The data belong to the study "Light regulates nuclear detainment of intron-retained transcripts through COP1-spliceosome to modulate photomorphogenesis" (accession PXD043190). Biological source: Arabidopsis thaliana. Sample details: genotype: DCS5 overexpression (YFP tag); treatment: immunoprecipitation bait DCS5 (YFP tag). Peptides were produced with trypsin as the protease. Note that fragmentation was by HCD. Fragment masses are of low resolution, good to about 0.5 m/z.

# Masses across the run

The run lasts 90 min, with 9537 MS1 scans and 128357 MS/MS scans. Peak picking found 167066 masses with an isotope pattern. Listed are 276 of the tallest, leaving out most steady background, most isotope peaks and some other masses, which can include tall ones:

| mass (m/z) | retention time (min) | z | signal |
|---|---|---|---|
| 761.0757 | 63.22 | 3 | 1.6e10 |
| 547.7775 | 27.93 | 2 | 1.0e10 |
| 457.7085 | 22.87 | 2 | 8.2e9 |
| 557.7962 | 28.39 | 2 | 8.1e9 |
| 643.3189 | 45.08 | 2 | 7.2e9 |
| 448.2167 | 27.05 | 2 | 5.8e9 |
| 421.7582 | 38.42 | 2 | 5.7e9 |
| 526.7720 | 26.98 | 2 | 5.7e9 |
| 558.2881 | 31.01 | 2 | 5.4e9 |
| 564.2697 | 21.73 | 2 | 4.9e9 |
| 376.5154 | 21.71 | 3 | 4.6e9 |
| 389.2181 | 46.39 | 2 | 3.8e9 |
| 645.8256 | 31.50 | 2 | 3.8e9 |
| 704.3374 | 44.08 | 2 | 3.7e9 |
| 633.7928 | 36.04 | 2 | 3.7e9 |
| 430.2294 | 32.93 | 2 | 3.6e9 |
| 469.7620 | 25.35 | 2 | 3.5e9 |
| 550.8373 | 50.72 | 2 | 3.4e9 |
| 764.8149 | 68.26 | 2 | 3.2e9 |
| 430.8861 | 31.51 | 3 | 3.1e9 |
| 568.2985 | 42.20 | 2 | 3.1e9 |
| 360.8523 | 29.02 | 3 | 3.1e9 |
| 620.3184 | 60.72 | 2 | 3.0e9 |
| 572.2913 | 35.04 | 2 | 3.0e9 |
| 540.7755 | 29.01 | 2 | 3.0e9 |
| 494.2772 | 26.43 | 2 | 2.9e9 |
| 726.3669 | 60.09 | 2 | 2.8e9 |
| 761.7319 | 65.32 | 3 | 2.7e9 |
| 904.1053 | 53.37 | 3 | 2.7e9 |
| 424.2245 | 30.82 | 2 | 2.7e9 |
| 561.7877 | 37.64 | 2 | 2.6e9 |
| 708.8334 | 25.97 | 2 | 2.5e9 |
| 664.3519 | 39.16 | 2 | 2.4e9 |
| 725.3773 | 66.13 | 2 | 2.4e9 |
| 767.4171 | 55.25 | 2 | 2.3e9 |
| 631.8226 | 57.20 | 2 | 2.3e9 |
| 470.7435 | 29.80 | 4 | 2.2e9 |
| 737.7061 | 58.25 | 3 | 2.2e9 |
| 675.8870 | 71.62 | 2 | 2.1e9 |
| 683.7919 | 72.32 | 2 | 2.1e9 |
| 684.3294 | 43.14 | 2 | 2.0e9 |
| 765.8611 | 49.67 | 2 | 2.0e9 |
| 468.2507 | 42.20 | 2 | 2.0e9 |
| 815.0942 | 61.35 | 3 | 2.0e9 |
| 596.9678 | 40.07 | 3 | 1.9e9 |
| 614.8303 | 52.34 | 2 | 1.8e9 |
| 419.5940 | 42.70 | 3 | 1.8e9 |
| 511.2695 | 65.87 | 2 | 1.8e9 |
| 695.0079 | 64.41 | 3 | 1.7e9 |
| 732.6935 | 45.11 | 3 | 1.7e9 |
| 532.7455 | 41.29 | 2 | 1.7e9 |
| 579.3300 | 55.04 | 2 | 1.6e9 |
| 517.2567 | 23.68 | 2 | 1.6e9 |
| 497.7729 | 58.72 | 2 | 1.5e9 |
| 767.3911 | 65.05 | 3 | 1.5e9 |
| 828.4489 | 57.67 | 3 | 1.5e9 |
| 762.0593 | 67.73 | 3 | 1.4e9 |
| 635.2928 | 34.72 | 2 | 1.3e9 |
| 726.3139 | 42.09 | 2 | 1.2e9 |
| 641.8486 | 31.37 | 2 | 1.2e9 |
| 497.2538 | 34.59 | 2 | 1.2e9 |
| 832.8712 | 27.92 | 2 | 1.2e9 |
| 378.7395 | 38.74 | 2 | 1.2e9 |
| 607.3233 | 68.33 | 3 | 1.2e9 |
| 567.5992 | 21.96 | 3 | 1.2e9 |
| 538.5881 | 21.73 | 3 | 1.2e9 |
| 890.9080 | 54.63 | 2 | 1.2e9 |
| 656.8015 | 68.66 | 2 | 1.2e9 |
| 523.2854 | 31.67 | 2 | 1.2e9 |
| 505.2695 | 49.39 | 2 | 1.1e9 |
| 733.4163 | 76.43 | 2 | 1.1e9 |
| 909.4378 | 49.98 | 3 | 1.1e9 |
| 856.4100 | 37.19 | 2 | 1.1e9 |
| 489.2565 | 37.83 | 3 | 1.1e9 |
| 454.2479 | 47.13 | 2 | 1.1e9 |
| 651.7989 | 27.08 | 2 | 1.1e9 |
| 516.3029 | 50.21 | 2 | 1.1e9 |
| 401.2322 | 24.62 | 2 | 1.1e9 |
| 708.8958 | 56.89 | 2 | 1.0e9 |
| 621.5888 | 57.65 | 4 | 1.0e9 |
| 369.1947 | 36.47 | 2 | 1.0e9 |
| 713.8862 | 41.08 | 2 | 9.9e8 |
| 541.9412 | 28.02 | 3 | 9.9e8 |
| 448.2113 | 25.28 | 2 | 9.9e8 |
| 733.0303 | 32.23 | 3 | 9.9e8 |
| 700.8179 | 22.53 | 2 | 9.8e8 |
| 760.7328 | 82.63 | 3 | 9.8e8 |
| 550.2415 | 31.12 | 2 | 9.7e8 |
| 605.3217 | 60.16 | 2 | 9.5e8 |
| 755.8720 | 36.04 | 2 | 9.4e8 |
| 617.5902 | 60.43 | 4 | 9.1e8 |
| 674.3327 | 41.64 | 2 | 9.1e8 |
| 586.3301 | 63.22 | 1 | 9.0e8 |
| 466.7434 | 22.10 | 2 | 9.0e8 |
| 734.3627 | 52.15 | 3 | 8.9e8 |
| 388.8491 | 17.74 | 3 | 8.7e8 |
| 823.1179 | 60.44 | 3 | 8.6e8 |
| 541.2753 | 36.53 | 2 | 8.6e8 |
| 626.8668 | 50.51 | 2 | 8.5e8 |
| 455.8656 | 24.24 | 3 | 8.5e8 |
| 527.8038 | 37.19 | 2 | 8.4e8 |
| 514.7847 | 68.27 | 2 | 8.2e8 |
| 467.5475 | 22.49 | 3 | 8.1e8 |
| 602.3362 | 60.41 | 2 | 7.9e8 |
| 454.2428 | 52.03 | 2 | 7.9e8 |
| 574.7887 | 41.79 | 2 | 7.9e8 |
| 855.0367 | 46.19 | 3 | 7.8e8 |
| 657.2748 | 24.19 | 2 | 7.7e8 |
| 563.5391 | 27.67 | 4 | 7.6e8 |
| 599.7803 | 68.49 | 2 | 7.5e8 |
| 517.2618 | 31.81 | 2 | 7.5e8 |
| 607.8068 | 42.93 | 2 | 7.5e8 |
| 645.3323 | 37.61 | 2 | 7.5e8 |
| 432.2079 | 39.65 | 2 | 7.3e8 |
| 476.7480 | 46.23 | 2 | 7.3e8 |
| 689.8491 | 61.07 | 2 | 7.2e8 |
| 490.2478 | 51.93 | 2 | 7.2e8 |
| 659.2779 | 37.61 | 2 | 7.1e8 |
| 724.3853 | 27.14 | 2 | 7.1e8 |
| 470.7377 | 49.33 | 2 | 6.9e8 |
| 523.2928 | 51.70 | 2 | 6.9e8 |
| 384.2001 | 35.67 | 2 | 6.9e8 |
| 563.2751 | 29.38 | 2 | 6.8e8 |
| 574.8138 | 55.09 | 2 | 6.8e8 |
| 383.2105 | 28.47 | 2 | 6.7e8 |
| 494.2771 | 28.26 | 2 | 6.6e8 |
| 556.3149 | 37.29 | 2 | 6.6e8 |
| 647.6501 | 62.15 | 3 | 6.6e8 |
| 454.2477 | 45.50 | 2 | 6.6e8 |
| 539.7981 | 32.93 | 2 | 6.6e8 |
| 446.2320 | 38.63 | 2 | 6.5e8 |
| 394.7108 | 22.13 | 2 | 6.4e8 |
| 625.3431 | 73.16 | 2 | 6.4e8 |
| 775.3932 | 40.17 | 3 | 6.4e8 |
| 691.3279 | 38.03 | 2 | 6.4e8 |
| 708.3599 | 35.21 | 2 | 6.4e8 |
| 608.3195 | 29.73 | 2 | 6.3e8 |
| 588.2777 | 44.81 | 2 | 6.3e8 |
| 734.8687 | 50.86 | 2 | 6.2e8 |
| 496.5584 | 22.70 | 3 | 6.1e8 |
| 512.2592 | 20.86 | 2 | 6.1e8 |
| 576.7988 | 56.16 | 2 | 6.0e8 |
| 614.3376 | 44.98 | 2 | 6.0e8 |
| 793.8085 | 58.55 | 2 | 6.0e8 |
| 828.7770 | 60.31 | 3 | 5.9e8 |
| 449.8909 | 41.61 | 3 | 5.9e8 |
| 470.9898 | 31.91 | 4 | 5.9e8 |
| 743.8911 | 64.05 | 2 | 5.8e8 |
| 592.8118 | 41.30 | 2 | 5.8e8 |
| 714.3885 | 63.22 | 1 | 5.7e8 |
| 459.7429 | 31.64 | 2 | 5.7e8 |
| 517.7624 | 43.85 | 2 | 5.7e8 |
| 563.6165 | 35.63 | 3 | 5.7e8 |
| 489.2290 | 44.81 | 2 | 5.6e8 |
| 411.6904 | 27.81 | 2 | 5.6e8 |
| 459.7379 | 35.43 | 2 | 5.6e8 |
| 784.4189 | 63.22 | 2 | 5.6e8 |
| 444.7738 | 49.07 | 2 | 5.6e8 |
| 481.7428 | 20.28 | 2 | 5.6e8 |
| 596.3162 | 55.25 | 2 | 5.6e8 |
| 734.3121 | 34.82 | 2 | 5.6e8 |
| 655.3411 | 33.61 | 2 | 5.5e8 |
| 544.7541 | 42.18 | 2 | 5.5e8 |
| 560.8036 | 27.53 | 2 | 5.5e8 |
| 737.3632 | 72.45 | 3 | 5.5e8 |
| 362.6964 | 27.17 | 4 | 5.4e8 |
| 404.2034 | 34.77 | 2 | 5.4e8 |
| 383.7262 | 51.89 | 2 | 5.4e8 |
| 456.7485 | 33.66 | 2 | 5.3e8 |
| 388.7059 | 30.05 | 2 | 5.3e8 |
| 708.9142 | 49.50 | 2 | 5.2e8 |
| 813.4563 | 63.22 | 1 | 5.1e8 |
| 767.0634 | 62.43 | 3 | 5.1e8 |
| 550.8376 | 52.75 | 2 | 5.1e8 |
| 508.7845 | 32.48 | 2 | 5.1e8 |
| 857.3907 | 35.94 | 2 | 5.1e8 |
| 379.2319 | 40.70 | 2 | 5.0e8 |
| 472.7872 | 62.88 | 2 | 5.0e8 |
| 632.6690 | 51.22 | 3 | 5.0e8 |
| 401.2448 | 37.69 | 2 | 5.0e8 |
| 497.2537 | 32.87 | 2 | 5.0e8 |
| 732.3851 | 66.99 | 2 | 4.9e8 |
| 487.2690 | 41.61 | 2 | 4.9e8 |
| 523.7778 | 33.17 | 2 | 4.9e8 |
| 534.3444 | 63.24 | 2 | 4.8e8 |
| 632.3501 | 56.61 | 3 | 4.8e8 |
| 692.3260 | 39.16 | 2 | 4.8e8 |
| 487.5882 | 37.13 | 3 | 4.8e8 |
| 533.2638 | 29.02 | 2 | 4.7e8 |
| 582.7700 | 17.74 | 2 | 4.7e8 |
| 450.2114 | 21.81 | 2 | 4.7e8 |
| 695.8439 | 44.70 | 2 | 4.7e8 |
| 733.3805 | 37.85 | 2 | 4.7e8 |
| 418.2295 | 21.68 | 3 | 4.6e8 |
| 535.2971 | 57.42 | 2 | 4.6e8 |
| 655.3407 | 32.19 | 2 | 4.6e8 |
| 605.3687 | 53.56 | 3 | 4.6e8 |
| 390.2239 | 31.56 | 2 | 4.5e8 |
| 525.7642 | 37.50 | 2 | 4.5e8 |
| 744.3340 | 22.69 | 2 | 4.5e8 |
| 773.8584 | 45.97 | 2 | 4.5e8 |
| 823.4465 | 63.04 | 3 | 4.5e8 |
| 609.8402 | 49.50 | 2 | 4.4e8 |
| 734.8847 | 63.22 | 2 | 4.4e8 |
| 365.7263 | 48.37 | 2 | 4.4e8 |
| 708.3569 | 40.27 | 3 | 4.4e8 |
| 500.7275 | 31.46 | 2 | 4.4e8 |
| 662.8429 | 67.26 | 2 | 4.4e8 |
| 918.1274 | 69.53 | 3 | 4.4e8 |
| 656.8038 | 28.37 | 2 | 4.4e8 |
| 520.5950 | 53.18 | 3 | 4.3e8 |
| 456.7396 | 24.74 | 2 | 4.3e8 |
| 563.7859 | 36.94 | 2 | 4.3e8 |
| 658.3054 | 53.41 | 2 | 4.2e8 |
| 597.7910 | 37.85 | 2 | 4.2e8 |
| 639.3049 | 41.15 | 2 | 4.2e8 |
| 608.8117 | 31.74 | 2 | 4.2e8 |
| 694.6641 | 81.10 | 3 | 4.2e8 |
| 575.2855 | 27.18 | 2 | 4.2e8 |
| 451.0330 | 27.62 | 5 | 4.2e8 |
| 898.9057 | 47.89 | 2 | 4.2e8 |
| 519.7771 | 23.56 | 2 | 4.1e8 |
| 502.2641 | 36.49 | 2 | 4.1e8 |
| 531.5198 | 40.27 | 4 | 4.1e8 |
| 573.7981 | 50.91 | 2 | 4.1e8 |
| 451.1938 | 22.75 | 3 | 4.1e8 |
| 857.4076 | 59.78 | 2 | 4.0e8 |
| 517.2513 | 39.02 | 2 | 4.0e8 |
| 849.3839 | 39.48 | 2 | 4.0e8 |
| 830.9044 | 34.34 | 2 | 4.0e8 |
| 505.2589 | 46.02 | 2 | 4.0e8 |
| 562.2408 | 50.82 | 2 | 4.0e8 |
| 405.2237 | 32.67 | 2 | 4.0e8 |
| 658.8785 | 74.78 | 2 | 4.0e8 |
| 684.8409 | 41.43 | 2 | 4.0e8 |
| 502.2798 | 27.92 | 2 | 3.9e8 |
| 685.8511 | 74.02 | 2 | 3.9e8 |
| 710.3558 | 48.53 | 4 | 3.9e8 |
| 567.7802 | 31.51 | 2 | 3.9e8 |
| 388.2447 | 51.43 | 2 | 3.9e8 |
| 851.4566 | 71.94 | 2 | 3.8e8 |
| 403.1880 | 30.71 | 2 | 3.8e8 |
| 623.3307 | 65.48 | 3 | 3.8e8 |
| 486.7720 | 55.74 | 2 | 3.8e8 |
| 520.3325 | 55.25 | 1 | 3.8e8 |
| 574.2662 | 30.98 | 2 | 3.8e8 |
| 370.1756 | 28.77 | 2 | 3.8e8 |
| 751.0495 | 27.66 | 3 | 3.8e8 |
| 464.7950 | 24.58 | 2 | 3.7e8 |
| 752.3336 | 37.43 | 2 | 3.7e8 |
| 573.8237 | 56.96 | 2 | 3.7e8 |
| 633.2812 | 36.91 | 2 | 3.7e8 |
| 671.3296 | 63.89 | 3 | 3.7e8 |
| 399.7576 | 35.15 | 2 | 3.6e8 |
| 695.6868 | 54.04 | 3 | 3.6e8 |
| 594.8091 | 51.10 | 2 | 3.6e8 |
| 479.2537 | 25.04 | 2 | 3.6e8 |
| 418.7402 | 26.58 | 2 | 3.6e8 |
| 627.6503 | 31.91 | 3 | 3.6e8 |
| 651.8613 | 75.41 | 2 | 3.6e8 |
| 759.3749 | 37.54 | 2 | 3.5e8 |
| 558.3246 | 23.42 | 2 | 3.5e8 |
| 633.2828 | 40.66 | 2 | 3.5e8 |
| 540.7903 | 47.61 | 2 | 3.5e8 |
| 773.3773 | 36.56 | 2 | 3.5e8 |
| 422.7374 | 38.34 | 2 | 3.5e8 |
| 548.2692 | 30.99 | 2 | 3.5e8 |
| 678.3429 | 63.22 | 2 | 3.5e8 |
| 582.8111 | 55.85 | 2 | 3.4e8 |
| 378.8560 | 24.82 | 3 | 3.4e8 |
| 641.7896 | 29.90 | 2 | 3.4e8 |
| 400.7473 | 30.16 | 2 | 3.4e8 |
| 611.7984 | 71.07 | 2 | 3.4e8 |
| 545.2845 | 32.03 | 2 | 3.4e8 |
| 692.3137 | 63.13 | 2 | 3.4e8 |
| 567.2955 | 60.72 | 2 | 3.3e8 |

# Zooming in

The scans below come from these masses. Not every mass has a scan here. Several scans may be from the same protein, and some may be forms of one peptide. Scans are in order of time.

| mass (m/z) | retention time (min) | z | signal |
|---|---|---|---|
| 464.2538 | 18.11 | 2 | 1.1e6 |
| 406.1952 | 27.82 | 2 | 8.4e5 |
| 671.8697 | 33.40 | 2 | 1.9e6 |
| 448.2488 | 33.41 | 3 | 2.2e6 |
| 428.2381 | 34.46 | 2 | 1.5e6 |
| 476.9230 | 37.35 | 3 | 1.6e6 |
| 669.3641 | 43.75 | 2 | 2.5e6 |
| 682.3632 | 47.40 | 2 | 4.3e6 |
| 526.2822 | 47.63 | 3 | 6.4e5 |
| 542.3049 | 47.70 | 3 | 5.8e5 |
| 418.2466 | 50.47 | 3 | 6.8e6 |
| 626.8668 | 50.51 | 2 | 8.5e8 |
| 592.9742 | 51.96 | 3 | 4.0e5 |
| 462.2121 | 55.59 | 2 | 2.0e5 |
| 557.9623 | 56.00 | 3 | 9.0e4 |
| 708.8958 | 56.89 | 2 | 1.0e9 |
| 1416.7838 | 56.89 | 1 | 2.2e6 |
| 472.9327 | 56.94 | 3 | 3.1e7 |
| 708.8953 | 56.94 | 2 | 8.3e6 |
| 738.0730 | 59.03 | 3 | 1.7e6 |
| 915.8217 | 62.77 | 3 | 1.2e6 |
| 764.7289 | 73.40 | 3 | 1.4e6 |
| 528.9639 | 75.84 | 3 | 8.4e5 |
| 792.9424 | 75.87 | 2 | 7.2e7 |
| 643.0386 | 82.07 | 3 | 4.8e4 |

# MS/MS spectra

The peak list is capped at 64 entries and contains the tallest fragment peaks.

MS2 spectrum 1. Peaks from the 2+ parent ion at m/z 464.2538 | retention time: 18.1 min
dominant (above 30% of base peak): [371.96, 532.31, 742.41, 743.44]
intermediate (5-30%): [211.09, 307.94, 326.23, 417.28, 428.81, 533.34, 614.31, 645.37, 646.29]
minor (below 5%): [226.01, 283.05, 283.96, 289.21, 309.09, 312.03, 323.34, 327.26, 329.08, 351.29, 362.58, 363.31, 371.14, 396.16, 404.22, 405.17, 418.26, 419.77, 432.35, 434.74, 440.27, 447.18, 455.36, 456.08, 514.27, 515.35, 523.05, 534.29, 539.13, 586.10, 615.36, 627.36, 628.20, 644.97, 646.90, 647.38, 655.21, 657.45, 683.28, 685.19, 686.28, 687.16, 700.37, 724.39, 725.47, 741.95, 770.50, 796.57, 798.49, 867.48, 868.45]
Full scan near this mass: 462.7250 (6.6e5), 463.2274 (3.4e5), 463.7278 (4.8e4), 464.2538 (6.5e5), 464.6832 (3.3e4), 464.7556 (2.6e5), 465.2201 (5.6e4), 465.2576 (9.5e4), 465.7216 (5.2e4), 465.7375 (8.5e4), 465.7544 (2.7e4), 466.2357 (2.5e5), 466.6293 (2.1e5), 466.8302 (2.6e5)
Candidate: ANPIDGRGK (near certain)
From: ATP synthase subunit alpha, chloroplastic (atpA, P56757)
Fragment ions: 371.96 y7(2+) | 417.28 y4 | 418.26 y4 M+1 | 428.81 y8(2+) | 455.36 parent-H2O(2+) | 514.27 y5-H2O | 515.35 y5-NH3 | 532.31 y5 | 533.34 y5 M+1 | 645.37 y6 | 646.29 y6 M+1 | 742.41 y7 | 743.44 y7 M+1

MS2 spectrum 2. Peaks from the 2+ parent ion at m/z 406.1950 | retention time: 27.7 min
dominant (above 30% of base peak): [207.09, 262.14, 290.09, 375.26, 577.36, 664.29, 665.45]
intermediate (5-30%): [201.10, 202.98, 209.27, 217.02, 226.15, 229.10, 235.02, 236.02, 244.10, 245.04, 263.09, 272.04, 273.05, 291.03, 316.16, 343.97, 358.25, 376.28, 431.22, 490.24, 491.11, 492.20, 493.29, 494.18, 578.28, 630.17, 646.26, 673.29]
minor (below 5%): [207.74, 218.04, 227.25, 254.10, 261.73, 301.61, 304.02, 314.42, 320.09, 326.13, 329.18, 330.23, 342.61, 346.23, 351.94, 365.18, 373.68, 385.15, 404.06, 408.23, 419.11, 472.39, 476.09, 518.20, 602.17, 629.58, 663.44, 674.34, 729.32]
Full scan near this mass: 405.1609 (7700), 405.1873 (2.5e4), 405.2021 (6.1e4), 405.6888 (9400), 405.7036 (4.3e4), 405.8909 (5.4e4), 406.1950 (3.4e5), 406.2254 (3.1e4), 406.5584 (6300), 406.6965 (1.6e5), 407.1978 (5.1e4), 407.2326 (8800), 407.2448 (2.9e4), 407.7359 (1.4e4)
Candidate: FSSDLDK (near certain)
From: ATP synthase subunit alpha, chloroplastic (atpA, P56757)
Fragment ions: 207.09 a2 | 217.02 b2-H2O | 244.10 y2-H2O | 262.14 y2 | 358.25 y3-NH3 | 375.26 y3 | 376.28 y3 M+1 | 419.11 b4-H2O | 490.24 y4 | 491.11 y4 M+1 | 577.36 y5 | 578.28 y5 M+1 | 646.26 y6-H2O | 664.29 y6 | 665.45 y6 M+1

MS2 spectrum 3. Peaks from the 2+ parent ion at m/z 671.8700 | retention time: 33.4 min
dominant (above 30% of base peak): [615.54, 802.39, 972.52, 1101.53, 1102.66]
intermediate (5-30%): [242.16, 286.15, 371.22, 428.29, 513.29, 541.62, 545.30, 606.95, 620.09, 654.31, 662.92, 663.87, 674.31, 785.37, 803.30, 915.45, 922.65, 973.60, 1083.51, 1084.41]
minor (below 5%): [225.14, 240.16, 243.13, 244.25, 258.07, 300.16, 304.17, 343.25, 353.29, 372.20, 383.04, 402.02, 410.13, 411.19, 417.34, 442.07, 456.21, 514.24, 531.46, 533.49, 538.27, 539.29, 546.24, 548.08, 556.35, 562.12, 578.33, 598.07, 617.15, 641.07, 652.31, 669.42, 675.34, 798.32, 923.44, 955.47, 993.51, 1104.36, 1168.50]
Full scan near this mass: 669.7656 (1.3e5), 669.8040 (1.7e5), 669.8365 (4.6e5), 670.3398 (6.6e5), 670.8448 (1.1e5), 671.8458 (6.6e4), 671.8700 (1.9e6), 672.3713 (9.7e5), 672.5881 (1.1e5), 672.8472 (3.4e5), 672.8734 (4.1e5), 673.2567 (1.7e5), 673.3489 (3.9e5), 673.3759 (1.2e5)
Candidate: LKEGIQEQLER (near certain)
From: ATP synthase subunit alpha, chloroplastic (atpA, P56757)
Fragment ions: 225.14 b2-NH3 | 242.16 b2 | 286.15 y2-H2O | 304.17 y2 | 343.25 a3 | 353.29 b3-H2O | 371.22 b3 | 372.20 b3 M+1 | 410.13 b4-H2O | 411.19 b4-NH3 | 417.34 y3 | 428.29 b4 | 513.29 a5 | 545.30 y4 | 546.24 y4 M+1 | 615.54 y10(2+) | 652.31 b6-NH3 | 662.92 parent-H2O(2+) | 669.42 b6 | 674.31 y5 | 675.34 y5 M+1 | 785.37 y6-NH3 | 802.39 y6 | 803.30 y6 M+1 | 915.45 y7 | 955.47 y8-NH3 | 972.52 y8 | 973.60 y8 M+1 | 1083.51 y9-H2O | 1084.41 y9-H2O M+1 | 1101.53 y9 | 1102.66 y9 M+1

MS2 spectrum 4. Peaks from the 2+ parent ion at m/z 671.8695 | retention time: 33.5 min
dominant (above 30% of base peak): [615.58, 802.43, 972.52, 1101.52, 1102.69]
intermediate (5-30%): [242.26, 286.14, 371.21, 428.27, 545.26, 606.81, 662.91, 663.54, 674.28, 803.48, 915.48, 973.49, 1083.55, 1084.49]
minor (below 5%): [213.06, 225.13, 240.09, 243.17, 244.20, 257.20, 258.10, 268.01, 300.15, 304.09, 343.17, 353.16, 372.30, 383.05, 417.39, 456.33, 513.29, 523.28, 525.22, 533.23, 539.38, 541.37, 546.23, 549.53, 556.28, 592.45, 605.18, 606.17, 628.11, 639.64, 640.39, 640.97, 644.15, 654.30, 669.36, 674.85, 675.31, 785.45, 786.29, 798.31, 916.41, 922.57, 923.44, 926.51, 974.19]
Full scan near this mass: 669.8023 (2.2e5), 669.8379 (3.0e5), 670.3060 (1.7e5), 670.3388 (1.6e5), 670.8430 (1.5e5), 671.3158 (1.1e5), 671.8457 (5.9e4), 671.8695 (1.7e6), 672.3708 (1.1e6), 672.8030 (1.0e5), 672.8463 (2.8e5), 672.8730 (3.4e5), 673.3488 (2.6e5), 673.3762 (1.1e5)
The same precursor as scan 3 and at about the same time. The peaks in common include that scan's y3, y4, y5, y6, y7, y8, y9 and y10(2+).
Candidate: LKEGIQEQLER (near certain)
From: ATP synthase subunit alpha, chloroplastic (atpA, P56757)
Fragment ions: 225.13 b2-NH3 | 242.26 b2 | 286.14 y2-H2O | 304.09 y2 | 343.17 a3 | 353.16 b3-H2O | 371.21 b3 | 372.30 b3 M+1 | 417.39 y3 | 428.27 b4 | 523.28 b5-H2O | 541.37 b5 | 545.26 y4 | 546.23 y4 M+1 | 615.58 y10(2+) | 662.91 parent-H2O(2+) | 669.36 b6 | 674.28 y5 | 785.45 y6-NH3 | 786.29 y6-NH3 M+1 | 802.43 y6 | 803.48 y6 M+1 | 915.48 y7 | 916.41 y7 M+1 | 926.51 b8 | 972.52 y8 | 973.49 y8 M+1 | 1083.55 y9-H2O | 1084.49 y9-NH3 | 1101.52 y9 | 1102.69 y9 M+1

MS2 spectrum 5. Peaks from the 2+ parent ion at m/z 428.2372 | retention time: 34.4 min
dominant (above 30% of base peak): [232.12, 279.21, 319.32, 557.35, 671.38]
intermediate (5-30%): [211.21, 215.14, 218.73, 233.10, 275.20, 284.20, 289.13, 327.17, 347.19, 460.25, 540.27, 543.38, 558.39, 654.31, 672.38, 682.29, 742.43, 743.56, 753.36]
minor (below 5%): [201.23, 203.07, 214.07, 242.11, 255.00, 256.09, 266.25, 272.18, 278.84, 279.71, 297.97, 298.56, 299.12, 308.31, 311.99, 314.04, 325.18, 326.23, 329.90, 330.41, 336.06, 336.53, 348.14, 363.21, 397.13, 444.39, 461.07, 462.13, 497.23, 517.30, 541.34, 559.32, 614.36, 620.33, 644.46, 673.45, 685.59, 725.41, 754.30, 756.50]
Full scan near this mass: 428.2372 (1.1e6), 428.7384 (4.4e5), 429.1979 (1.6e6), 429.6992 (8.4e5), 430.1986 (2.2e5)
Candidate: LANPIDGR (near certain)
From: ATP synthase subunit alpha, chloroplastic (atpA, P56757)
Fragment ions: 215.14 y2-NH3 | 232.12 y2 | 279.21 y5(2+) | 299.12 b3 | 347.19 y3 | 460.25 y4 | 461.07 y4 M+1 | 540.27 y5-NH3 | 557.35 y5 | 558.39 y5 M+1 | 654.31 y6-NH3 | 671.38 y6 | 672.38 y6 M+1 | 725.41 y7-NH3 | 742.43 y7 | 743.56 y7 M+1

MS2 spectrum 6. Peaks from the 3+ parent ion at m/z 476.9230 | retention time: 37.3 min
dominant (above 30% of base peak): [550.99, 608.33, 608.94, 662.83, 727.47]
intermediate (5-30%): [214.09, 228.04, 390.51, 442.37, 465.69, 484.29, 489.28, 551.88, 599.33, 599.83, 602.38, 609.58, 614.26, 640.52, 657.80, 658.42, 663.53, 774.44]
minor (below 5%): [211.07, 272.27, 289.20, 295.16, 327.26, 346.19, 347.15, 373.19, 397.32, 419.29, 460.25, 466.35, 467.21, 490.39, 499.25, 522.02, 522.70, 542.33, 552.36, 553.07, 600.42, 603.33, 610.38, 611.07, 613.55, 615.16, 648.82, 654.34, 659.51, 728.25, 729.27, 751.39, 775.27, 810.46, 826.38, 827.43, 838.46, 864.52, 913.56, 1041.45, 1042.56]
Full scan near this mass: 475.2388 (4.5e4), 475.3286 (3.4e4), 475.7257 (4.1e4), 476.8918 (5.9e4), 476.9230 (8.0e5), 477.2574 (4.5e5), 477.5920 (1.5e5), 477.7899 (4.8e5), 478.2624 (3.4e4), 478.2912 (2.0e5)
Candidate: NVDGLRGDIVTNR (near certain)
From: Magnesium-chelatase subunit ChlI-1, chloroplastic (CHLI1, P16127)
Fragment ions: 214.09 b2 | 289.20 y2 | 373.19 y3-NH3 | 465.69 y8(2+) | 489.28 y4 | 490.39 y4 M+1 | 499.25 b5 | 550.99 y10(2+) | 602.38 y5 | 603.33 y5 M+1 | 608.33 y11(2+) | 774.44 y7

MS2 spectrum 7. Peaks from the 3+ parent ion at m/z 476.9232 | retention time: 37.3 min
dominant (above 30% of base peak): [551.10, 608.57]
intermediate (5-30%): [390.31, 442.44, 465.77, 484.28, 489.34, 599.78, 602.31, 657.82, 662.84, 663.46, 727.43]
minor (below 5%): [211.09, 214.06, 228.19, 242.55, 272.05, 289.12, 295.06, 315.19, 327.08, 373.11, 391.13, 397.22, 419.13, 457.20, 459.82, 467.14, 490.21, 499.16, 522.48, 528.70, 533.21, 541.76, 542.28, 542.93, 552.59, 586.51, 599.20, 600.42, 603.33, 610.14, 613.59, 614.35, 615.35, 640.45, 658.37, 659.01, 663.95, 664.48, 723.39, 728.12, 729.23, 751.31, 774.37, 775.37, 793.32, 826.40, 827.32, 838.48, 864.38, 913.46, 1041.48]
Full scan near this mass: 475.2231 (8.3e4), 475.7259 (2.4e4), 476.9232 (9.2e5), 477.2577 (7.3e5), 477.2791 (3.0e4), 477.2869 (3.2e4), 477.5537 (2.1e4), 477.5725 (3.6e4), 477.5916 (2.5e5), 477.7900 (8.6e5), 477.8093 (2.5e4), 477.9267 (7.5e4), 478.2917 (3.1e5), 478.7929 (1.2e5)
The same precursor as scan 6 and at about the same time. Shared peaks include scan 6's b5, y2, y4, y5, y7, y8(2+), y10(2+) and y11(2+).
Candidate: NVDGLRGDIVTNR (near certain)
From: Magnesium-chelatase subunit ChlI-1, chloroplastic (CHLI1, P16127)
Fragment ions: 214.06 b2 | 289.12 y2 | 390.31 y3 | 391.13 y3 M+1 | 465.77 y8(2+) | 489.34 y4 | 490.21 y4 M+1 | 499.16 b5 | 551.10 y10(2+) | 602.31 y5 | 603.33 y5 M+1 | 608.57 y11(2+) | 657.82 y12(2+) | 774.37 y7 | 775.37 y7 M+1 | 913.46 y8-NH3

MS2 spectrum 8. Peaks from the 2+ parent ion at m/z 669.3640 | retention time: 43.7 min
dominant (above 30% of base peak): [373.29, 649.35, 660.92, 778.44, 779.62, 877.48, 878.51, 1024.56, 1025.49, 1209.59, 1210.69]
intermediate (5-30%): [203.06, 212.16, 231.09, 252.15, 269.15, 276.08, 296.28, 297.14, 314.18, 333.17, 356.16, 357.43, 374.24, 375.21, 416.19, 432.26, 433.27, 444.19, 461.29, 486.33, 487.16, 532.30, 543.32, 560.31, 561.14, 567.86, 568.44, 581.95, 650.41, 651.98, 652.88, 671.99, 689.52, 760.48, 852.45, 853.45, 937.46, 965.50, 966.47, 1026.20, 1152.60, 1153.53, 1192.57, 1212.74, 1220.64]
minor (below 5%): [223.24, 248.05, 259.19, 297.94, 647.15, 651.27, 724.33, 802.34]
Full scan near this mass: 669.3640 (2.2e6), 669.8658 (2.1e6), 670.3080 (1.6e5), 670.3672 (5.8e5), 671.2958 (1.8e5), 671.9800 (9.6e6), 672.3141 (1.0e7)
Candidate: KGQFVEYIPTR (near certain)
From: Delta(24)-sterol reductase (DIM, Q39085)
Fragment ions: 259.19 y2-NH3 | 276.08 y2 | 296.28 b3-H2O | 297.14 b3-NH3 | 314.18 b3 | 356.16 y3-NH3 | 373.29 y3 | 374.24 y3 M+1 | 433.27 a4 | 444.19 b4-NH3 | 461.29 b4 | 486.33 y4 | 543.32 b5-NH3 | 560.31 b5 | 561.14 b5 M+1 | 567.86 y9-H2O(2+) | 649.35 y5 | 650.41 y5 M+1 | 760.48 y6-H2O | 778.44 y6 | 779.62 y6 M+1 | 852.45 b7 | 877.48 y7 | 878.51 y7 M+1 | 937.46 a8 | 965.50 b8 | 966.47 b8 M+1 | 1024.56 y8 | 1025.49 y8 M+1 | 1152.60 y9 | 1153.53 y9 M+1 | 1192.57 y10-NH3 | 1209.59 y10 | 1210.69 y10 M+1

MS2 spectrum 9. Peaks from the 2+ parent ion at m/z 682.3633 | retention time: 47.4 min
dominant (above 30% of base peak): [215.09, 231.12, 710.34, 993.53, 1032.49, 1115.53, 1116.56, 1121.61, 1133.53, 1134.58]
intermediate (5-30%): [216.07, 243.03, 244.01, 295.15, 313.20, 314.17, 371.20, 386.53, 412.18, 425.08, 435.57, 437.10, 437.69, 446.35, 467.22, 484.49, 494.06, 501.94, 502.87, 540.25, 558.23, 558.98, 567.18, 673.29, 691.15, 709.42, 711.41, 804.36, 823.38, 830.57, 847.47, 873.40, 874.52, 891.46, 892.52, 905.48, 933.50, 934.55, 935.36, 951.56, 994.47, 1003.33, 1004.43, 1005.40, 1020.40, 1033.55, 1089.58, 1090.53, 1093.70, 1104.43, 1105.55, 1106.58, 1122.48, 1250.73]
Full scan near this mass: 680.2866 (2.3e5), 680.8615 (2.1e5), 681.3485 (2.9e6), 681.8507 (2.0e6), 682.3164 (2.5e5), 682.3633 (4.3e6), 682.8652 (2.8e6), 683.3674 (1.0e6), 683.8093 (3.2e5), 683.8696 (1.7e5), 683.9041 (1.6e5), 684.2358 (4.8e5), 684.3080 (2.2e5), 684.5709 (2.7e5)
Candidate: IEQYNREVTIV (near certain)
From: ATP synthase subunit alpha, chloroplastic (atpA, P56757)
Fragment ions: 215.09 a2 | 231.12 y2 | 243.03 b2 | 371.20 b3 | 467.22 b7(2+) | 673.29 parent-H2O(2+) | 804.36 b6 | 830.57 y7 | 905.48 a7 | 933.50 b7 | 934.55 b7 M+1 | 993.53 y8 | 994.47 y8 M+1 | 1032.49 b8 | 1033.55 b8 M+1 | 1105.55 a9 | 1115.53 b9-H2O | 1116.56 b9-H2O M+1 | 1121.61 y9 | 1122.48 y9 M+1 | 1133.53 b9 | 1134.58 b9 M+1 | 1250.73 y10

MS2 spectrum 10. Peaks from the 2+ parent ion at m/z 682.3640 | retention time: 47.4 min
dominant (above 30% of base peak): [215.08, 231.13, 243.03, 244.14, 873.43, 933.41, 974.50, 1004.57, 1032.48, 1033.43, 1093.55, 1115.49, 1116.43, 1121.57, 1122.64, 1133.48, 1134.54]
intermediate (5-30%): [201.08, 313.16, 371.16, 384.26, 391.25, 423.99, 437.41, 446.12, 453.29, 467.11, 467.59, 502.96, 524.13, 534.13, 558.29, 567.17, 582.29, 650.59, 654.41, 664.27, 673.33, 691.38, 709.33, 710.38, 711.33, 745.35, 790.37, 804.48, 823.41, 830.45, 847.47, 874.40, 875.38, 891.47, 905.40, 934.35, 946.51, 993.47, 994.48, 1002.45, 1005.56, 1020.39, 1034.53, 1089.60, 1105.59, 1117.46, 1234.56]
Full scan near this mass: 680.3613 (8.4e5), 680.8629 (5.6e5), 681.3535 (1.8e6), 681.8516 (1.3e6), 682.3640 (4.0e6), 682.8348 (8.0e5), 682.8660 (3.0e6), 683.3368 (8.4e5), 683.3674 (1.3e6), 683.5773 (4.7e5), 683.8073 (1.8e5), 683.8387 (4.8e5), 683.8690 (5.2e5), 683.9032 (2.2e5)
The same precursor as scan 9 and at about the same time. The peaks in common include scan 9's b6, b7, b8, b9, y2, y7, y8 and y9.
Candidate: IEQYNREVTIV (near certain)
From: ATP synthase subunit alpha, chloroplastic (atpA, P56757)
Fragment ions: 215.08 a2 | 231.13 y2 | 243.03 b2 | 371.16 b3 | 534.13 b4 | 673.33 parent-H2O(2+) | 804.48 b6 | 830.45 y7 | 905.40 a7 | 933.41 b7 | 934.35 b7 M+1 | 993.47 y8 | 994.48 y8 M+1 | 1032.48 b8 | 1033.43 b8 M+1 | 1115.49 b9-H2O | 1116.43 b9-H2O M+1 | 1121.57 y9 | 1122.64 y9 M+1 | 1133.48 b9 | 1134.54 b9 M+1

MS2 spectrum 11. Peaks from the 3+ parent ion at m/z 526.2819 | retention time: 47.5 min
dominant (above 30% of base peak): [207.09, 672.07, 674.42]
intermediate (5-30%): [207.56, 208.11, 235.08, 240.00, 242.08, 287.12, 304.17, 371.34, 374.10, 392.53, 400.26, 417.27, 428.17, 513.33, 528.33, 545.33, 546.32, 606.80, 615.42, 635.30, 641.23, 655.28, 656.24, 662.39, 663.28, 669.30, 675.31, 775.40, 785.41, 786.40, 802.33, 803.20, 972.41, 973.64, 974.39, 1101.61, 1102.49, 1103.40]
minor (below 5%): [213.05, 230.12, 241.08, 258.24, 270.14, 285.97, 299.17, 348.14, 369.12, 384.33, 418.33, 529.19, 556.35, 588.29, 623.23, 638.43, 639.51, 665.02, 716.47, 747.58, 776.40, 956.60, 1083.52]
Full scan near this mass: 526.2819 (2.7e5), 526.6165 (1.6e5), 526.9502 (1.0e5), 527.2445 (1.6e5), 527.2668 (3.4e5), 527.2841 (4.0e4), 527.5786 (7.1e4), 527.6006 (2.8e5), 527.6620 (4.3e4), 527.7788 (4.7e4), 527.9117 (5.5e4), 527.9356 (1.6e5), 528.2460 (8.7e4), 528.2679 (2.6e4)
Relative to scan 3, the neutral mass is about 234.10 Da heavier. Recurring here: that scan's y2, y3, y4, y5, y6, y8, y9 and y10(2+). Moved by the same mass: scan 3's b4 to 662.39 (b6 here).
Candidate: SFLKEGIQEQLER (near certain)
From: ATP synthase subunit alpha, chloroplastic (atpA, P56757)
Fragment ions: 207.09 a2 | 235.08 b2 | 287.12 y2-NH3 | 304.17 y2 | 348.14 b3 | 400.26 y3-NH3 | 417.27 y3 | 418.33 y3 M+1 | 528.33 y4-NH3 | 529.19 y4-NH3 M+1 | 545.33 y4 | 546.32 y4 M+1 | 588.29 b5-NH3 | 606.80 y10-NH3(2+) or y10-H2O(2+) | 615.42 y10(2+) | 662.39 b6 | 672.07 y11(2+) | 674.42 y5 | 675.31 y5 M+1 | 775.40 b7 | 776.40 b7 M+1 | 785.41 y6-NH3 | 786.40 y6-NH3 M+1 | 802.33 y6 | 972.41 y8 | 1083.52 y9-H2O | 1101.61 y9 | 1102.49 y9 M+1

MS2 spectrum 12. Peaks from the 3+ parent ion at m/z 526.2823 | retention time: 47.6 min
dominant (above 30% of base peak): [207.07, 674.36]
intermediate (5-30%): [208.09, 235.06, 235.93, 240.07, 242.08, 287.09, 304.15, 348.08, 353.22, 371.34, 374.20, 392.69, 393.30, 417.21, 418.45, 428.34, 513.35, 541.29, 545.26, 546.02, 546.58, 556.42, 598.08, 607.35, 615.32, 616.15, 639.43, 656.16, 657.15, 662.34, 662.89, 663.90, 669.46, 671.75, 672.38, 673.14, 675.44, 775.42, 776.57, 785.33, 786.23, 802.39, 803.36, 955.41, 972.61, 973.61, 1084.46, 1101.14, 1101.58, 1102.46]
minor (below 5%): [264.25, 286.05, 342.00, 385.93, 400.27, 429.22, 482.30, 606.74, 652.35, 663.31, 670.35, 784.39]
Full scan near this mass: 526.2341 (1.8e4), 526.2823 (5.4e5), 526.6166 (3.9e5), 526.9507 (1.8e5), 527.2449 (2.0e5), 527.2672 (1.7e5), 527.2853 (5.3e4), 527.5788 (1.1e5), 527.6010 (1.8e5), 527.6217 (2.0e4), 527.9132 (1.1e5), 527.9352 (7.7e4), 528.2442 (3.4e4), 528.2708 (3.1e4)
Same precursor as scan 11 and at about the same time. Shared peaks include that scan's y3, y4, y5, y6, y8, y9, y10(2+) and y11(2+).
Candidate: SFLKEGIQEQLER (near certain)
From: ATP synthase subunit alpha, chloroplastic (atpA, P56757)
Fragment ions: 207.07 a2 | 235.06 b2 | 286.05 y2-H2O | 287.09 y2-NH3 | 304.15 y2 | 348.08 b3 | 392.69 y6-H2O(2+) | 400.27 y3-NH3 | 417.21 y3 | 545.26 y4 | 615.32 y10(2+) | 662.34 b6 | 662.89 y11-H2O(2+) | 671.75 y11(2+) | 674.36 y5 | 675.44 y5 M+1 | 775.42 b7 | 776.57 b7 M+1 | 784.39 y6-H2O | 785.33 y6-NH3 | 786.23 y6-NH3 M+1 | 802.39 y6 | 803.36 y6 M+1 | 972.61 y8 | 973.61 y8 M+1 | 1101.58 y9

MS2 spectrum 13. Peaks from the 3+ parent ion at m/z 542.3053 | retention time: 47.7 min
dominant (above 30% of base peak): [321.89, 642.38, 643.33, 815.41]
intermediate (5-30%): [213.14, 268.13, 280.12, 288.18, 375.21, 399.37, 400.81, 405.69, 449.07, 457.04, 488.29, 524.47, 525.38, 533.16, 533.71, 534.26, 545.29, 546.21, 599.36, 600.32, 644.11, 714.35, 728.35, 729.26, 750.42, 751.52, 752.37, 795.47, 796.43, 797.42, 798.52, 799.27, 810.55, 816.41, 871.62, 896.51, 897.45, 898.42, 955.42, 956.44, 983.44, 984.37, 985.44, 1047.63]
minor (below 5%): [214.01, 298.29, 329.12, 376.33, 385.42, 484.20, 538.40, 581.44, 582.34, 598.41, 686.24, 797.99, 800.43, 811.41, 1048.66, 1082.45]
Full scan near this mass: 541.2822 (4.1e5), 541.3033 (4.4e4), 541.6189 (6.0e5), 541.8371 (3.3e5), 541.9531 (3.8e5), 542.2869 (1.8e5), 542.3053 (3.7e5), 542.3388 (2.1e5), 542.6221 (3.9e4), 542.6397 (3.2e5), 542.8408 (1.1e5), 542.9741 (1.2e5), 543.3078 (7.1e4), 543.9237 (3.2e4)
Candidate: ESRLIESPAPGIISR (near certain)
From: ATP synthase subunit alpha, chloroplastic (atpA, P56757)
Fragment ions: 321.89 y6(2+) | 375.21 y3 | 405.69 y8(2+) | 457.04 b8(2+) | 488.29 y4 | 545.29 y5 | 546.21 y5 M+1 | 582.34 b5-NH3 | 599.36 b5 | 642.38 y6 | 643.33 y6 M+1 | 728.35 b6 | 729.26 b6 M+1 | 797.42 b7-H2O | 810.55 y8 | 815.41 b7 | 816.41 b7 M+1 | 897.45 y9 | 898.42 y9 M+1 | 983.44 b9 | 984.37 b9 M+1

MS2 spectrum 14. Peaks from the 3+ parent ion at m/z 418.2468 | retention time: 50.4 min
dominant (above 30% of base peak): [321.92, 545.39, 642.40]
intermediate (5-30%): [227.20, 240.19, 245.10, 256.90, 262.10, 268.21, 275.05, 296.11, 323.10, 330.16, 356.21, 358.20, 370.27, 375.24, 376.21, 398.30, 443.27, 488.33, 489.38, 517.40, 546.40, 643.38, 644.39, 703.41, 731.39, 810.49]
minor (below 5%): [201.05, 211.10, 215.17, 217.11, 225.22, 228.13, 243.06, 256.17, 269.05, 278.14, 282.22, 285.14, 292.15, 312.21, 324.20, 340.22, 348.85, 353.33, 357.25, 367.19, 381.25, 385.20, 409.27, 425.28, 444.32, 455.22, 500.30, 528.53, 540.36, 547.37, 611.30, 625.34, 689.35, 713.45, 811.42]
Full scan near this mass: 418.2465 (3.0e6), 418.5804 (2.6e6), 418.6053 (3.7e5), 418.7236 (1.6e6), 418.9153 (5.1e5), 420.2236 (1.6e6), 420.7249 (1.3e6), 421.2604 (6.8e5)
Relative to scan 13, this peptide measures about 372.18 Da lighter. Recurring here: scan 13's y3, y4, y5, y6, y6(2+) and y8. Moved by the same mass: that scan's b5 to 227.20 (b2 here), b6 to 356.21 (b3 here), b7 to 443.27 (b4 here), b9 to 611.30 (b6 here).
Candidate: LIESPAPGIISR (near certain)
From: ATP synthase subunit alpha, chloroplastic (atpA, P56757)
Fragment ions: 227.20 b2 | 245.10 y2-NH3 | 262.10 y2 | 321.92 y6(2+) | 356.21 b3 | 358.20 y3-NH3 | 375.24 y3 | 376.21 y3 M+1 | 425.28 b4-H2O | 443.27 b4 | 444.32 b4 M+1 | 488.33 y4 | 489.38 y4 M+1 | 540.36 b5 | 545.39 y5 | 546.40 y5 M+1 | 611.30 b6 | 642.40 y6 | 643.38 y6 M+1 | 713.45 y7 | 810.49 y8 | 811.42 y8 M+1

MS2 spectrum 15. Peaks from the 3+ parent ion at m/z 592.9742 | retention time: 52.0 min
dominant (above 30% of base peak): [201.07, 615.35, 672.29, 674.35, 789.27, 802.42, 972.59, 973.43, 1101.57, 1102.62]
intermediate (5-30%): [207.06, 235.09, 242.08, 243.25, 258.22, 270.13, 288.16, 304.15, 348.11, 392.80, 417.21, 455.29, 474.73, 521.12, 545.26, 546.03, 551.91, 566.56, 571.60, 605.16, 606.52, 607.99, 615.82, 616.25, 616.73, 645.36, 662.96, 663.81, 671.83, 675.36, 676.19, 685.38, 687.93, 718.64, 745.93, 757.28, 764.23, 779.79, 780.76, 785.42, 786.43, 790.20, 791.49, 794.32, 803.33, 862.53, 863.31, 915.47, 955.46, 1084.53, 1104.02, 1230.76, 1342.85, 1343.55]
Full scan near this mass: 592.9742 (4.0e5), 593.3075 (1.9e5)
Compared with scan 12, this peptide measures about 200.08 Da heavier. Shared peaks include scan 12's y2, y3, y4, y5, y6, y8, y9 and y10(2+). Shifted by that mass: scan 12's b6 to 862.53 (b8 here).
Candidate: AESFLKEGIQEQLER (near certain)
From: ATP synthase subunit alpha, chloroplastic (atpA, P56757)
Fragment ions: 201.07 b2 | 270.13 b3-H2O | 288.16 b3 | 304.15 y2 | 417.21 y3 | 545.26 y4 | 606.52 y10-H2O(2+) | 607.99 b11-H2O(2+) | 615.35 y10(2+) | 662.96 y11-H2O(2+) | 671.83 y11(2+) or b12-H2O(2+) | 674.35 y5 | 675.36 y5 M+1 | 785.42 y6-NH3 | 786.43 y6-NH3 M+1 | 789.27 y13(2+) | 802.42 y6 | 803.33 y6 M+1 | 862.53 b8 | 915.47 y7 | 955.46 y8-NH3 | 972.59 y8 | 1084.53 y9-NH3 | 1101.57 y9 | 1102.62 y9 M+1 | 1342.85 y11 | 1343.55 b12-NH3

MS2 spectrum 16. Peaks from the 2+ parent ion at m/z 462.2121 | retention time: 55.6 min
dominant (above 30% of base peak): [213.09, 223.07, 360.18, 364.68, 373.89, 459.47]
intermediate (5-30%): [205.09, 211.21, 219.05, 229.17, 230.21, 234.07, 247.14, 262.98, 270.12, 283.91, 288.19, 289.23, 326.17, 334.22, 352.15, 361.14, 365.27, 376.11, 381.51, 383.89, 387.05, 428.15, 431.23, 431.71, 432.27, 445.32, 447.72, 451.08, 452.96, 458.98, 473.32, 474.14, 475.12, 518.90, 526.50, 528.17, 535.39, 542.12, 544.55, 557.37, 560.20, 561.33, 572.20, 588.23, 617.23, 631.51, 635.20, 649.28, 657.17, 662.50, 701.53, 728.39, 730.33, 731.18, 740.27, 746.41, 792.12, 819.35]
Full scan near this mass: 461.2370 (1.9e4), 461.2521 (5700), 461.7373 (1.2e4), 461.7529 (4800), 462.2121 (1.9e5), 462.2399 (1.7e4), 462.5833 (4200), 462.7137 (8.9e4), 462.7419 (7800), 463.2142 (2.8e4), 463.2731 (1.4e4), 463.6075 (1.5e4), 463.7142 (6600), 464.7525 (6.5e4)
Candidate: IPDFVEGM[+15.9949] (likely)
From: Delta(24)-sterol reductase (DIM, Q39085), if the peptide is right
Fragment ions: 205.09 y2-H2O | 211.21 b2 | 223.07 y2 | 326.17 b3 | 352.15 y3 | 451.08 y4 | 473.32 b4 | 572.20 b5 | 701.53 b6 | 740.27 b7-H2O

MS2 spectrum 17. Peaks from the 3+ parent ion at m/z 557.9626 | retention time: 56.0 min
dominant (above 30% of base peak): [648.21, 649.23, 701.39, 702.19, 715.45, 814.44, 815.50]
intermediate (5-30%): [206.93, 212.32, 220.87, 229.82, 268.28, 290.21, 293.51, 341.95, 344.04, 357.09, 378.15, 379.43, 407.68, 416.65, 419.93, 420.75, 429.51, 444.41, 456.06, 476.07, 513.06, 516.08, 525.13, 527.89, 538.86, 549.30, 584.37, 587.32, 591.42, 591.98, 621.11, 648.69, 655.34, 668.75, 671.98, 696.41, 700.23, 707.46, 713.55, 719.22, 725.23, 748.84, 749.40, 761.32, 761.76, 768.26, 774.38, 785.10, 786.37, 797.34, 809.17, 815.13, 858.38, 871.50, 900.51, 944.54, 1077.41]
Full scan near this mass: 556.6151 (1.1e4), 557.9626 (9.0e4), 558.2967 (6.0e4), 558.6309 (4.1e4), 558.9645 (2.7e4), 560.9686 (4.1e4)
Candidate: KINMVDLPLGATEDR (near certain)
From: Magnesium-chelatase subunit ChlI-1, chloroplastic (CHLI1, P16127) (or a close relative)
Fragment ions: 290.21 y2 | 407.68 b7(2+) | 513.06 b9(2+) | 648.21 y6 | 701.39 b6 | 749.40 b14(2+) | 761.32 y7 | 814.44 b7 | 858.38 y8

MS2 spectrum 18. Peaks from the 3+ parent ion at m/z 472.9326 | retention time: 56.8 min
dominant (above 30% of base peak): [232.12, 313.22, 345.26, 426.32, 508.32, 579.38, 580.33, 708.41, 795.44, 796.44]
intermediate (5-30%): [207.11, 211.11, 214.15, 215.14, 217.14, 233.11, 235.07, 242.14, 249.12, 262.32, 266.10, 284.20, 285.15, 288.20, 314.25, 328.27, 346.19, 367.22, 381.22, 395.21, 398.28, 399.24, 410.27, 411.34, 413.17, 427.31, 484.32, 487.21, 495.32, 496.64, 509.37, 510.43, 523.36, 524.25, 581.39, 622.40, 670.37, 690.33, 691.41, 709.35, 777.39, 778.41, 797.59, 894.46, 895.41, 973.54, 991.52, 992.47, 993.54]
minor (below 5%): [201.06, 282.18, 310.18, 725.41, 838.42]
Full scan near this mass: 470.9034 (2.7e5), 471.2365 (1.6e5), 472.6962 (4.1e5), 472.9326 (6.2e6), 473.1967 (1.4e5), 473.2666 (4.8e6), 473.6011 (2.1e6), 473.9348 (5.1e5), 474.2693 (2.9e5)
Candidate: IAQIPVSEAYLGR (near certain)
From: ATP synthase subunit alpha, chloroplastic (atpA, P56757)
Fragment ions: 214.15 y2-H2O | 232.12 y2 | 262.32 b5(2+) | 313.22 b3 | 328.27 y3-NH3 | 345.26 y3 | 398.28 y7(2+) or a4 | 426.32 b4 | 427.31 b4 M+1 | 495.32 a5 | 496.64 y9(2+) | 508.32 y4 | 509.37 y4 M+1 | 523.36 b5 | 524.25 b5 M+1 | 579.38 y5 | 580.33 y5 M+1 | 622.40 b6 | 691.41 b7-H2O or y6-NH3 | 708.41 y6 | 709.35 y6 M+1 | 777.39 y7-H2O | 795.44 y7 | 796.44 y7 M+1 | 838.42 b8 | 894.46 y8 | 895.41 y8 M+1 | 973.54 y9-H2O | 991.52 y9 | 992.47 y9 M+1

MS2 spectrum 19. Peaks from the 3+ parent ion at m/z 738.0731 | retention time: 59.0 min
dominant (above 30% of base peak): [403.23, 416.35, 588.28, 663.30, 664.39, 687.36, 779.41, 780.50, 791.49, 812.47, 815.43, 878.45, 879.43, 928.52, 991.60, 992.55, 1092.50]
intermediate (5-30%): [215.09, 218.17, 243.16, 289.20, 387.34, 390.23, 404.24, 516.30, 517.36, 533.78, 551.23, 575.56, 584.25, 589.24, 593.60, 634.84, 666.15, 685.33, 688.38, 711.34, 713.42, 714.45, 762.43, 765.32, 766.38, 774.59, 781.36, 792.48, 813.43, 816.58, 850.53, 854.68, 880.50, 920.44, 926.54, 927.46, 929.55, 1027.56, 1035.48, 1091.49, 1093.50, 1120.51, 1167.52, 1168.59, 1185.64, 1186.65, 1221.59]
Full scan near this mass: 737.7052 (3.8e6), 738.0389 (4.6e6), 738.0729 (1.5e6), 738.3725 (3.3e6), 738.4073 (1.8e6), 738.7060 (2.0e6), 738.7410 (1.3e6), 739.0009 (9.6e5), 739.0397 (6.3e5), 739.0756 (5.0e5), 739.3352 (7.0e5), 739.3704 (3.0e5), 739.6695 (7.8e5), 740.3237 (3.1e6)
Candidate: NREVTIVNTGTVLQVGDGIAR (near certain)
From: ATP synthase subunit alpha, chloroplastic (atpA, P56757)
Fragment ions: 243.16 a2 | 416.35 y4 | 533.78 b10-H2O(2+) | 588.28 y6 | 589.24 y6 M+1 | 593.60 y12(2+) or b11(2+) | 687.36 y7 | 688.38 y7 M+1 | 713.42 b6 | 714.45 b6 M+1 | 812.47 b7 | 815.43 y8 | 816.58 y8 M+1 | 926.54 b8 | 928.52 y9 | 929.55 y9 M+1 | 1027.56 b9 or y10 | 1185.64 y12 or b11

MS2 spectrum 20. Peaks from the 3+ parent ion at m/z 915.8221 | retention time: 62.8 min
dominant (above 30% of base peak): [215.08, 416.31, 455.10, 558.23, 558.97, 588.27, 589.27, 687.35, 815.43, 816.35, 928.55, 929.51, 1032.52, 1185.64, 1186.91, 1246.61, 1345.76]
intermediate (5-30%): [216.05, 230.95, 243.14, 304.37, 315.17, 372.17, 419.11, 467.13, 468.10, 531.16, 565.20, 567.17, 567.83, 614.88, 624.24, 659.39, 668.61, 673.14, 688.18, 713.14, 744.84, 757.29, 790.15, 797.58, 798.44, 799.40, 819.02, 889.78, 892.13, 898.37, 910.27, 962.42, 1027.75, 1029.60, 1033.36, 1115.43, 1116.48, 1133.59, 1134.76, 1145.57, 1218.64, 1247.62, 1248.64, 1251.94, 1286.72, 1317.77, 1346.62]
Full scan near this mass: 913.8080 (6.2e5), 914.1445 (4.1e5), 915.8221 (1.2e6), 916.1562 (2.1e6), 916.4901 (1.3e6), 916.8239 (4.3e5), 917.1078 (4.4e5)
Relative to scan 19, this peptide measures about 533.25 Da heavier. Shared peaks include that scan's y4, y6, y7, y8 and y9. Shifted by that mass: scan 19's b6 to 1246.61 (b10 here), b7 to 1345.76 (b11 here).
Candidate: IEQYNREVTIVNTGTVLQVGDGIAR (near certain)
From: ATP synthase subunit alpha, chloroplastic (atpA, P56757)
Fragment ions: 215.08 a2 | 243.14 b2 | 416.31 y4 | 467.13 b7(2+) | 531.16 y5 | 588.27 y6 | 589.27 y6 M+1 | 687.35 y7 | 688.18 y7 M+1 | 815.43 y8 | 816.35 y8 M+1 | 928.55 y9 | 929.51 y9 M+1 | 1032.52 b8 | 1033.36 b8 M+1 | 1133.59 b9 | 1134.76 b9 M+1 | 1185.64 y12 | 1218.64 a10 | 1246.61 b10 | 1247.62 b10 M+1 | 1286.72 y13 | 1317.77 a11 | 1345.76 b11 | 1346.62 b11 M+1

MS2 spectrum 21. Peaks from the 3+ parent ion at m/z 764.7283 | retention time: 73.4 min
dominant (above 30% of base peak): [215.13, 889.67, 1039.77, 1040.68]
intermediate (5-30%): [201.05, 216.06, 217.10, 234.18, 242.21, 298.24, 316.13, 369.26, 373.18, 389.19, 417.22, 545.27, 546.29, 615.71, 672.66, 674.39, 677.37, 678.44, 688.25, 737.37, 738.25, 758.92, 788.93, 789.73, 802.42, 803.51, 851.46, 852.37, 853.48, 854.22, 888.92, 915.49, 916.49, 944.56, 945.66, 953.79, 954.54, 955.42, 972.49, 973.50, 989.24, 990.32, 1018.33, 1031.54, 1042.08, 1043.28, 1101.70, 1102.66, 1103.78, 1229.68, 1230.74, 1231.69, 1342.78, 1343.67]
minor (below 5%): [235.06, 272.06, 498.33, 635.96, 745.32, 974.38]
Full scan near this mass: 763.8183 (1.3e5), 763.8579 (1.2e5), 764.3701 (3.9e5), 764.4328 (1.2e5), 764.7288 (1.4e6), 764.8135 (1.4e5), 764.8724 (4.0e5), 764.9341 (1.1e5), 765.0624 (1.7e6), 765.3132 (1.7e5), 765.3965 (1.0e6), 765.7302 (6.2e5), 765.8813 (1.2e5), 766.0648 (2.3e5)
Compared with scan 15, this peptide measures about 515.26 Da heavier. Shared peaks include scan 15's y5, y6, y7, y8, y9, y10(2+), y11 and y13(2+).
Candidate: TLTAEAESFLKEGIQEQLER (near certain)
From: ATP synthase subunit alpha, chloroplastic (atpA, P56757)
Fragment ions: 215.13 b2 | 298.24 b3-H2O | 316.13 b3 | 369.26 b4-H2O | 417.22 y3 | 498.33 b5-H2O | 545.27 y4 | 615.71 y10(2+) | 674.39 y5 | 745.32 y12(2+) | 758.92 parent-H2O(3+) | 788.93 y13(2+) | 802.42 y6 | 853.48 y14(2+) | 888.92 y15(2+) | 915.49 y7 | 944.56 y16-H2O(2+) | 953.79 y16(2+) | 954.54 y8-H2O | 955.42 y8-H2O M+1 | 972.49 y8 | 973.50 y8 M+1 | 989.24 y17(2+) | 1039.77 y18(2+) | 1101.70 y9 | 1102.66 y9 M+1 | 1229.68 y10 | 1230.74 y10 M+1 | 1342.78 y11 | 1343.67 y11 M+1

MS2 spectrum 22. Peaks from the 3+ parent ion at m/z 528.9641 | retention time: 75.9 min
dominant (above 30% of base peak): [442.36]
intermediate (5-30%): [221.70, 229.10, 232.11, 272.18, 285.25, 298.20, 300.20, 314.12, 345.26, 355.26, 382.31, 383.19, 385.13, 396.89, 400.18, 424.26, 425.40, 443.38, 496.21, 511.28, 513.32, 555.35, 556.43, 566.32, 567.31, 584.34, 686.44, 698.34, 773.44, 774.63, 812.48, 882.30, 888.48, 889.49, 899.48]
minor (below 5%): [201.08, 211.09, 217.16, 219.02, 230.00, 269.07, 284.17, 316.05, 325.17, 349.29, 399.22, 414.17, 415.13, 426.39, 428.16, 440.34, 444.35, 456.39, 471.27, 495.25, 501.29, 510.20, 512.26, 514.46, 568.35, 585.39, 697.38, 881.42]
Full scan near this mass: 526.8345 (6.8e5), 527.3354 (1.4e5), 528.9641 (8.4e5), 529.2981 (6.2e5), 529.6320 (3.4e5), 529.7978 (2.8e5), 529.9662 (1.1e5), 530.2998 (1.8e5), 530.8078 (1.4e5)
Candidate: QTGLIAIDSMIPIGR (near certain)
From: ATP synthase subunit alpha, chloroplastic (atpA, P56757)
Fragment ions: 221.70 y4(2+) | 232.11 y2 | 345.26 y3 | 383.19 b4-NH3 | 400.18 b4 | 424.26 y4-H2O | 442.36 y4 | 443.38 y4 M+1 | 496.21 b5-NH3 | 501.29 y9(2+) | 513.32 b5 | 555.35 y5 | 556.43 y5 M+1 | 566.32 b6-H2O | 567.31 b6-NH3 | 568.35 b6-NH3 M+1 | 584.34 b6 | 585.39 b6 M+1 | 686.44 y6 | 773.44 y7 | 774.63 y7 M+1 | 812.48 b8 | 888.48 y8 | 889.49 y8 M+1 | 899.48 b9

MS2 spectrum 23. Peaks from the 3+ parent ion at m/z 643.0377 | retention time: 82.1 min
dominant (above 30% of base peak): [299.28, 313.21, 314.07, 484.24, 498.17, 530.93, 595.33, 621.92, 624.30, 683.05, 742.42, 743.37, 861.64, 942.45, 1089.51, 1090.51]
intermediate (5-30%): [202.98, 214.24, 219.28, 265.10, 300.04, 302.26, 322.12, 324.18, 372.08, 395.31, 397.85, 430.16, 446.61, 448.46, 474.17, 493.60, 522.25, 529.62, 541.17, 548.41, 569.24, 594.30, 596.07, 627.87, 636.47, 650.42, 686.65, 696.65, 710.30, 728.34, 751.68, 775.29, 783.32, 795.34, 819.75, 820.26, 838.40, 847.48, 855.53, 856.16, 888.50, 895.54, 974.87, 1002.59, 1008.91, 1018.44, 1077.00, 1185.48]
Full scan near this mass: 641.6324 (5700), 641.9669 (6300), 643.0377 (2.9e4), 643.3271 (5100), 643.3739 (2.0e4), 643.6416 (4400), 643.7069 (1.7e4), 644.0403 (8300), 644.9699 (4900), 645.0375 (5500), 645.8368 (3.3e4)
Compared with scan 18, this peptide measures about 510.32 Da heavier. Shared peaks include scan 18's b3 and b8. Moved by the same mass, divided by the ion's charge: scan 18's y2 to 742.42 (y7 here), y3 to 855.53 (y8 here), y4 to 1018.44 (y9 here), y5 to 1089.51 (y10 here), y9(2+) to 751.68 (y14(2+) here).
Candidate: IAQIPVSEAYLGRVINAL (near certain)
From: ATP synthase subunit alpha, chloroplastic (atpA, P56757)
Fragment ions: 202.98 y2 | 313.21 b3 | 430.16 y4 | 594.30 a6 | 621.92 b12(2+) | 742.42 y7 | 751.68 y14(2+) | 820.26 b8-H2O | 838.40 b8 | 855.53 y8 | 1018.44 y9 | 1089.51 y10 | 1185.48 b11

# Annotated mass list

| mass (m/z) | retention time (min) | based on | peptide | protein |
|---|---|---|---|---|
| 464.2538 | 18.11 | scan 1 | ANPIDGRGK | atpA |
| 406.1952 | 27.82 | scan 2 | FSSDLDK | atpA |
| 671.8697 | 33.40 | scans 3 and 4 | LKEGIQEQLER | atpA |
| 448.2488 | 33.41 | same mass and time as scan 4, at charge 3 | LKEGIQEQLER | atpA |
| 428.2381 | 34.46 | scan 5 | LANPIDGR | atpA |
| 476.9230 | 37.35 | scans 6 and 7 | NVDGLRGDIVTNR | CHLI1 |
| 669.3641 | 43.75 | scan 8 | KGQFVEYIPTR | DIM |
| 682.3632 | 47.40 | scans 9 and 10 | IEQYNREVTIV | atpA |
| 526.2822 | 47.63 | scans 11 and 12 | SFLKEGIQEQLER | atpA |
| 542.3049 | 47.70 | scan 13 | ESRLIESPAPGIISR | atpA |
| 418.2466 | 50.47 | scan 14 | LIESPAPGIISR | atpA |
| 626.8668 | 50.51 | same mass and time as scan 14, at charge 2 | LIESPAPGIISR | atpA |
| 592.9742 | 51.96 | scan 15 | AESFLKEGIQEQLER | atpA |
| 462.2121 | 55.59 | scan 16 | IPDFVEGM[+15.9949] (uncertain) | DIM, if the peptide is right |
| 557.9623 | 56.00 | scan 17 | KINMVDLPLGATEDR | CHLI1 (or a close relative) |
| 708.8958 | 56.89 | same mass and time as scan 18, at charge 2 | IAQIPVSEAYLGR | atpA |
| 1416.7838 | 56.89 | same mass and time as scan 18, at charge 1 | IAQIPVSEAYLGR | atpA |
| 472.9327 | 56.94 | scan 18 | IAQIPVSEAYLGR | atpA |
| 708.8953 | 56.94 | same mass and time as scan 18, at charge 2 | IAQIPVSEAYLGR | atpA |
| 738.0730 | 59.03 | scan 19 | NREVTIVNTGTVLQVGDGIAR | atpA |
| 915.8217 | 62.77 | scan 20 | IEQYNREVTIVNTGTVLQVGDGIAR | atpA |
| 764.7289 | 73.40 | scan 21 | TLTAEAESFLKEGIQEQLER | atpA |
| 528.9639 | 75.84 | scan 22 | QTGLIAIDSMIPIGR | atpA |
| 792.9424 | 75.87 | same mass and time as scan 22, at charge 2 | QTGLIAIDSMIPIGR | atpA |
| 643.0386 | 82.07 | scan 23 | IAQIPVSEAYLGRVINAL | atpA |

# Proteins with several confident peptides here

- Scans 1, 2, 3, 4, 5, 9, 10, 11, 12, 13, 14, 15, 18, 19, 20, 21, 22 and 23: 15 peptides of ATP synthase subunit alpha, chloroplastic (atpA, P56757). These scans cover residues 17-41, 95-121, 126-140, 148-162, 399-405 and 481-500 of its 507 residues.
- Scans 6, 7 and 17: 2 peptides of Magnesium-chelatase subunit ChlI-1, chloroplastic (CHLI1, P16127). These scans cover residues 177-191 and 358-370 of its 424 residues. 1 of the peptides could also come from a close relative.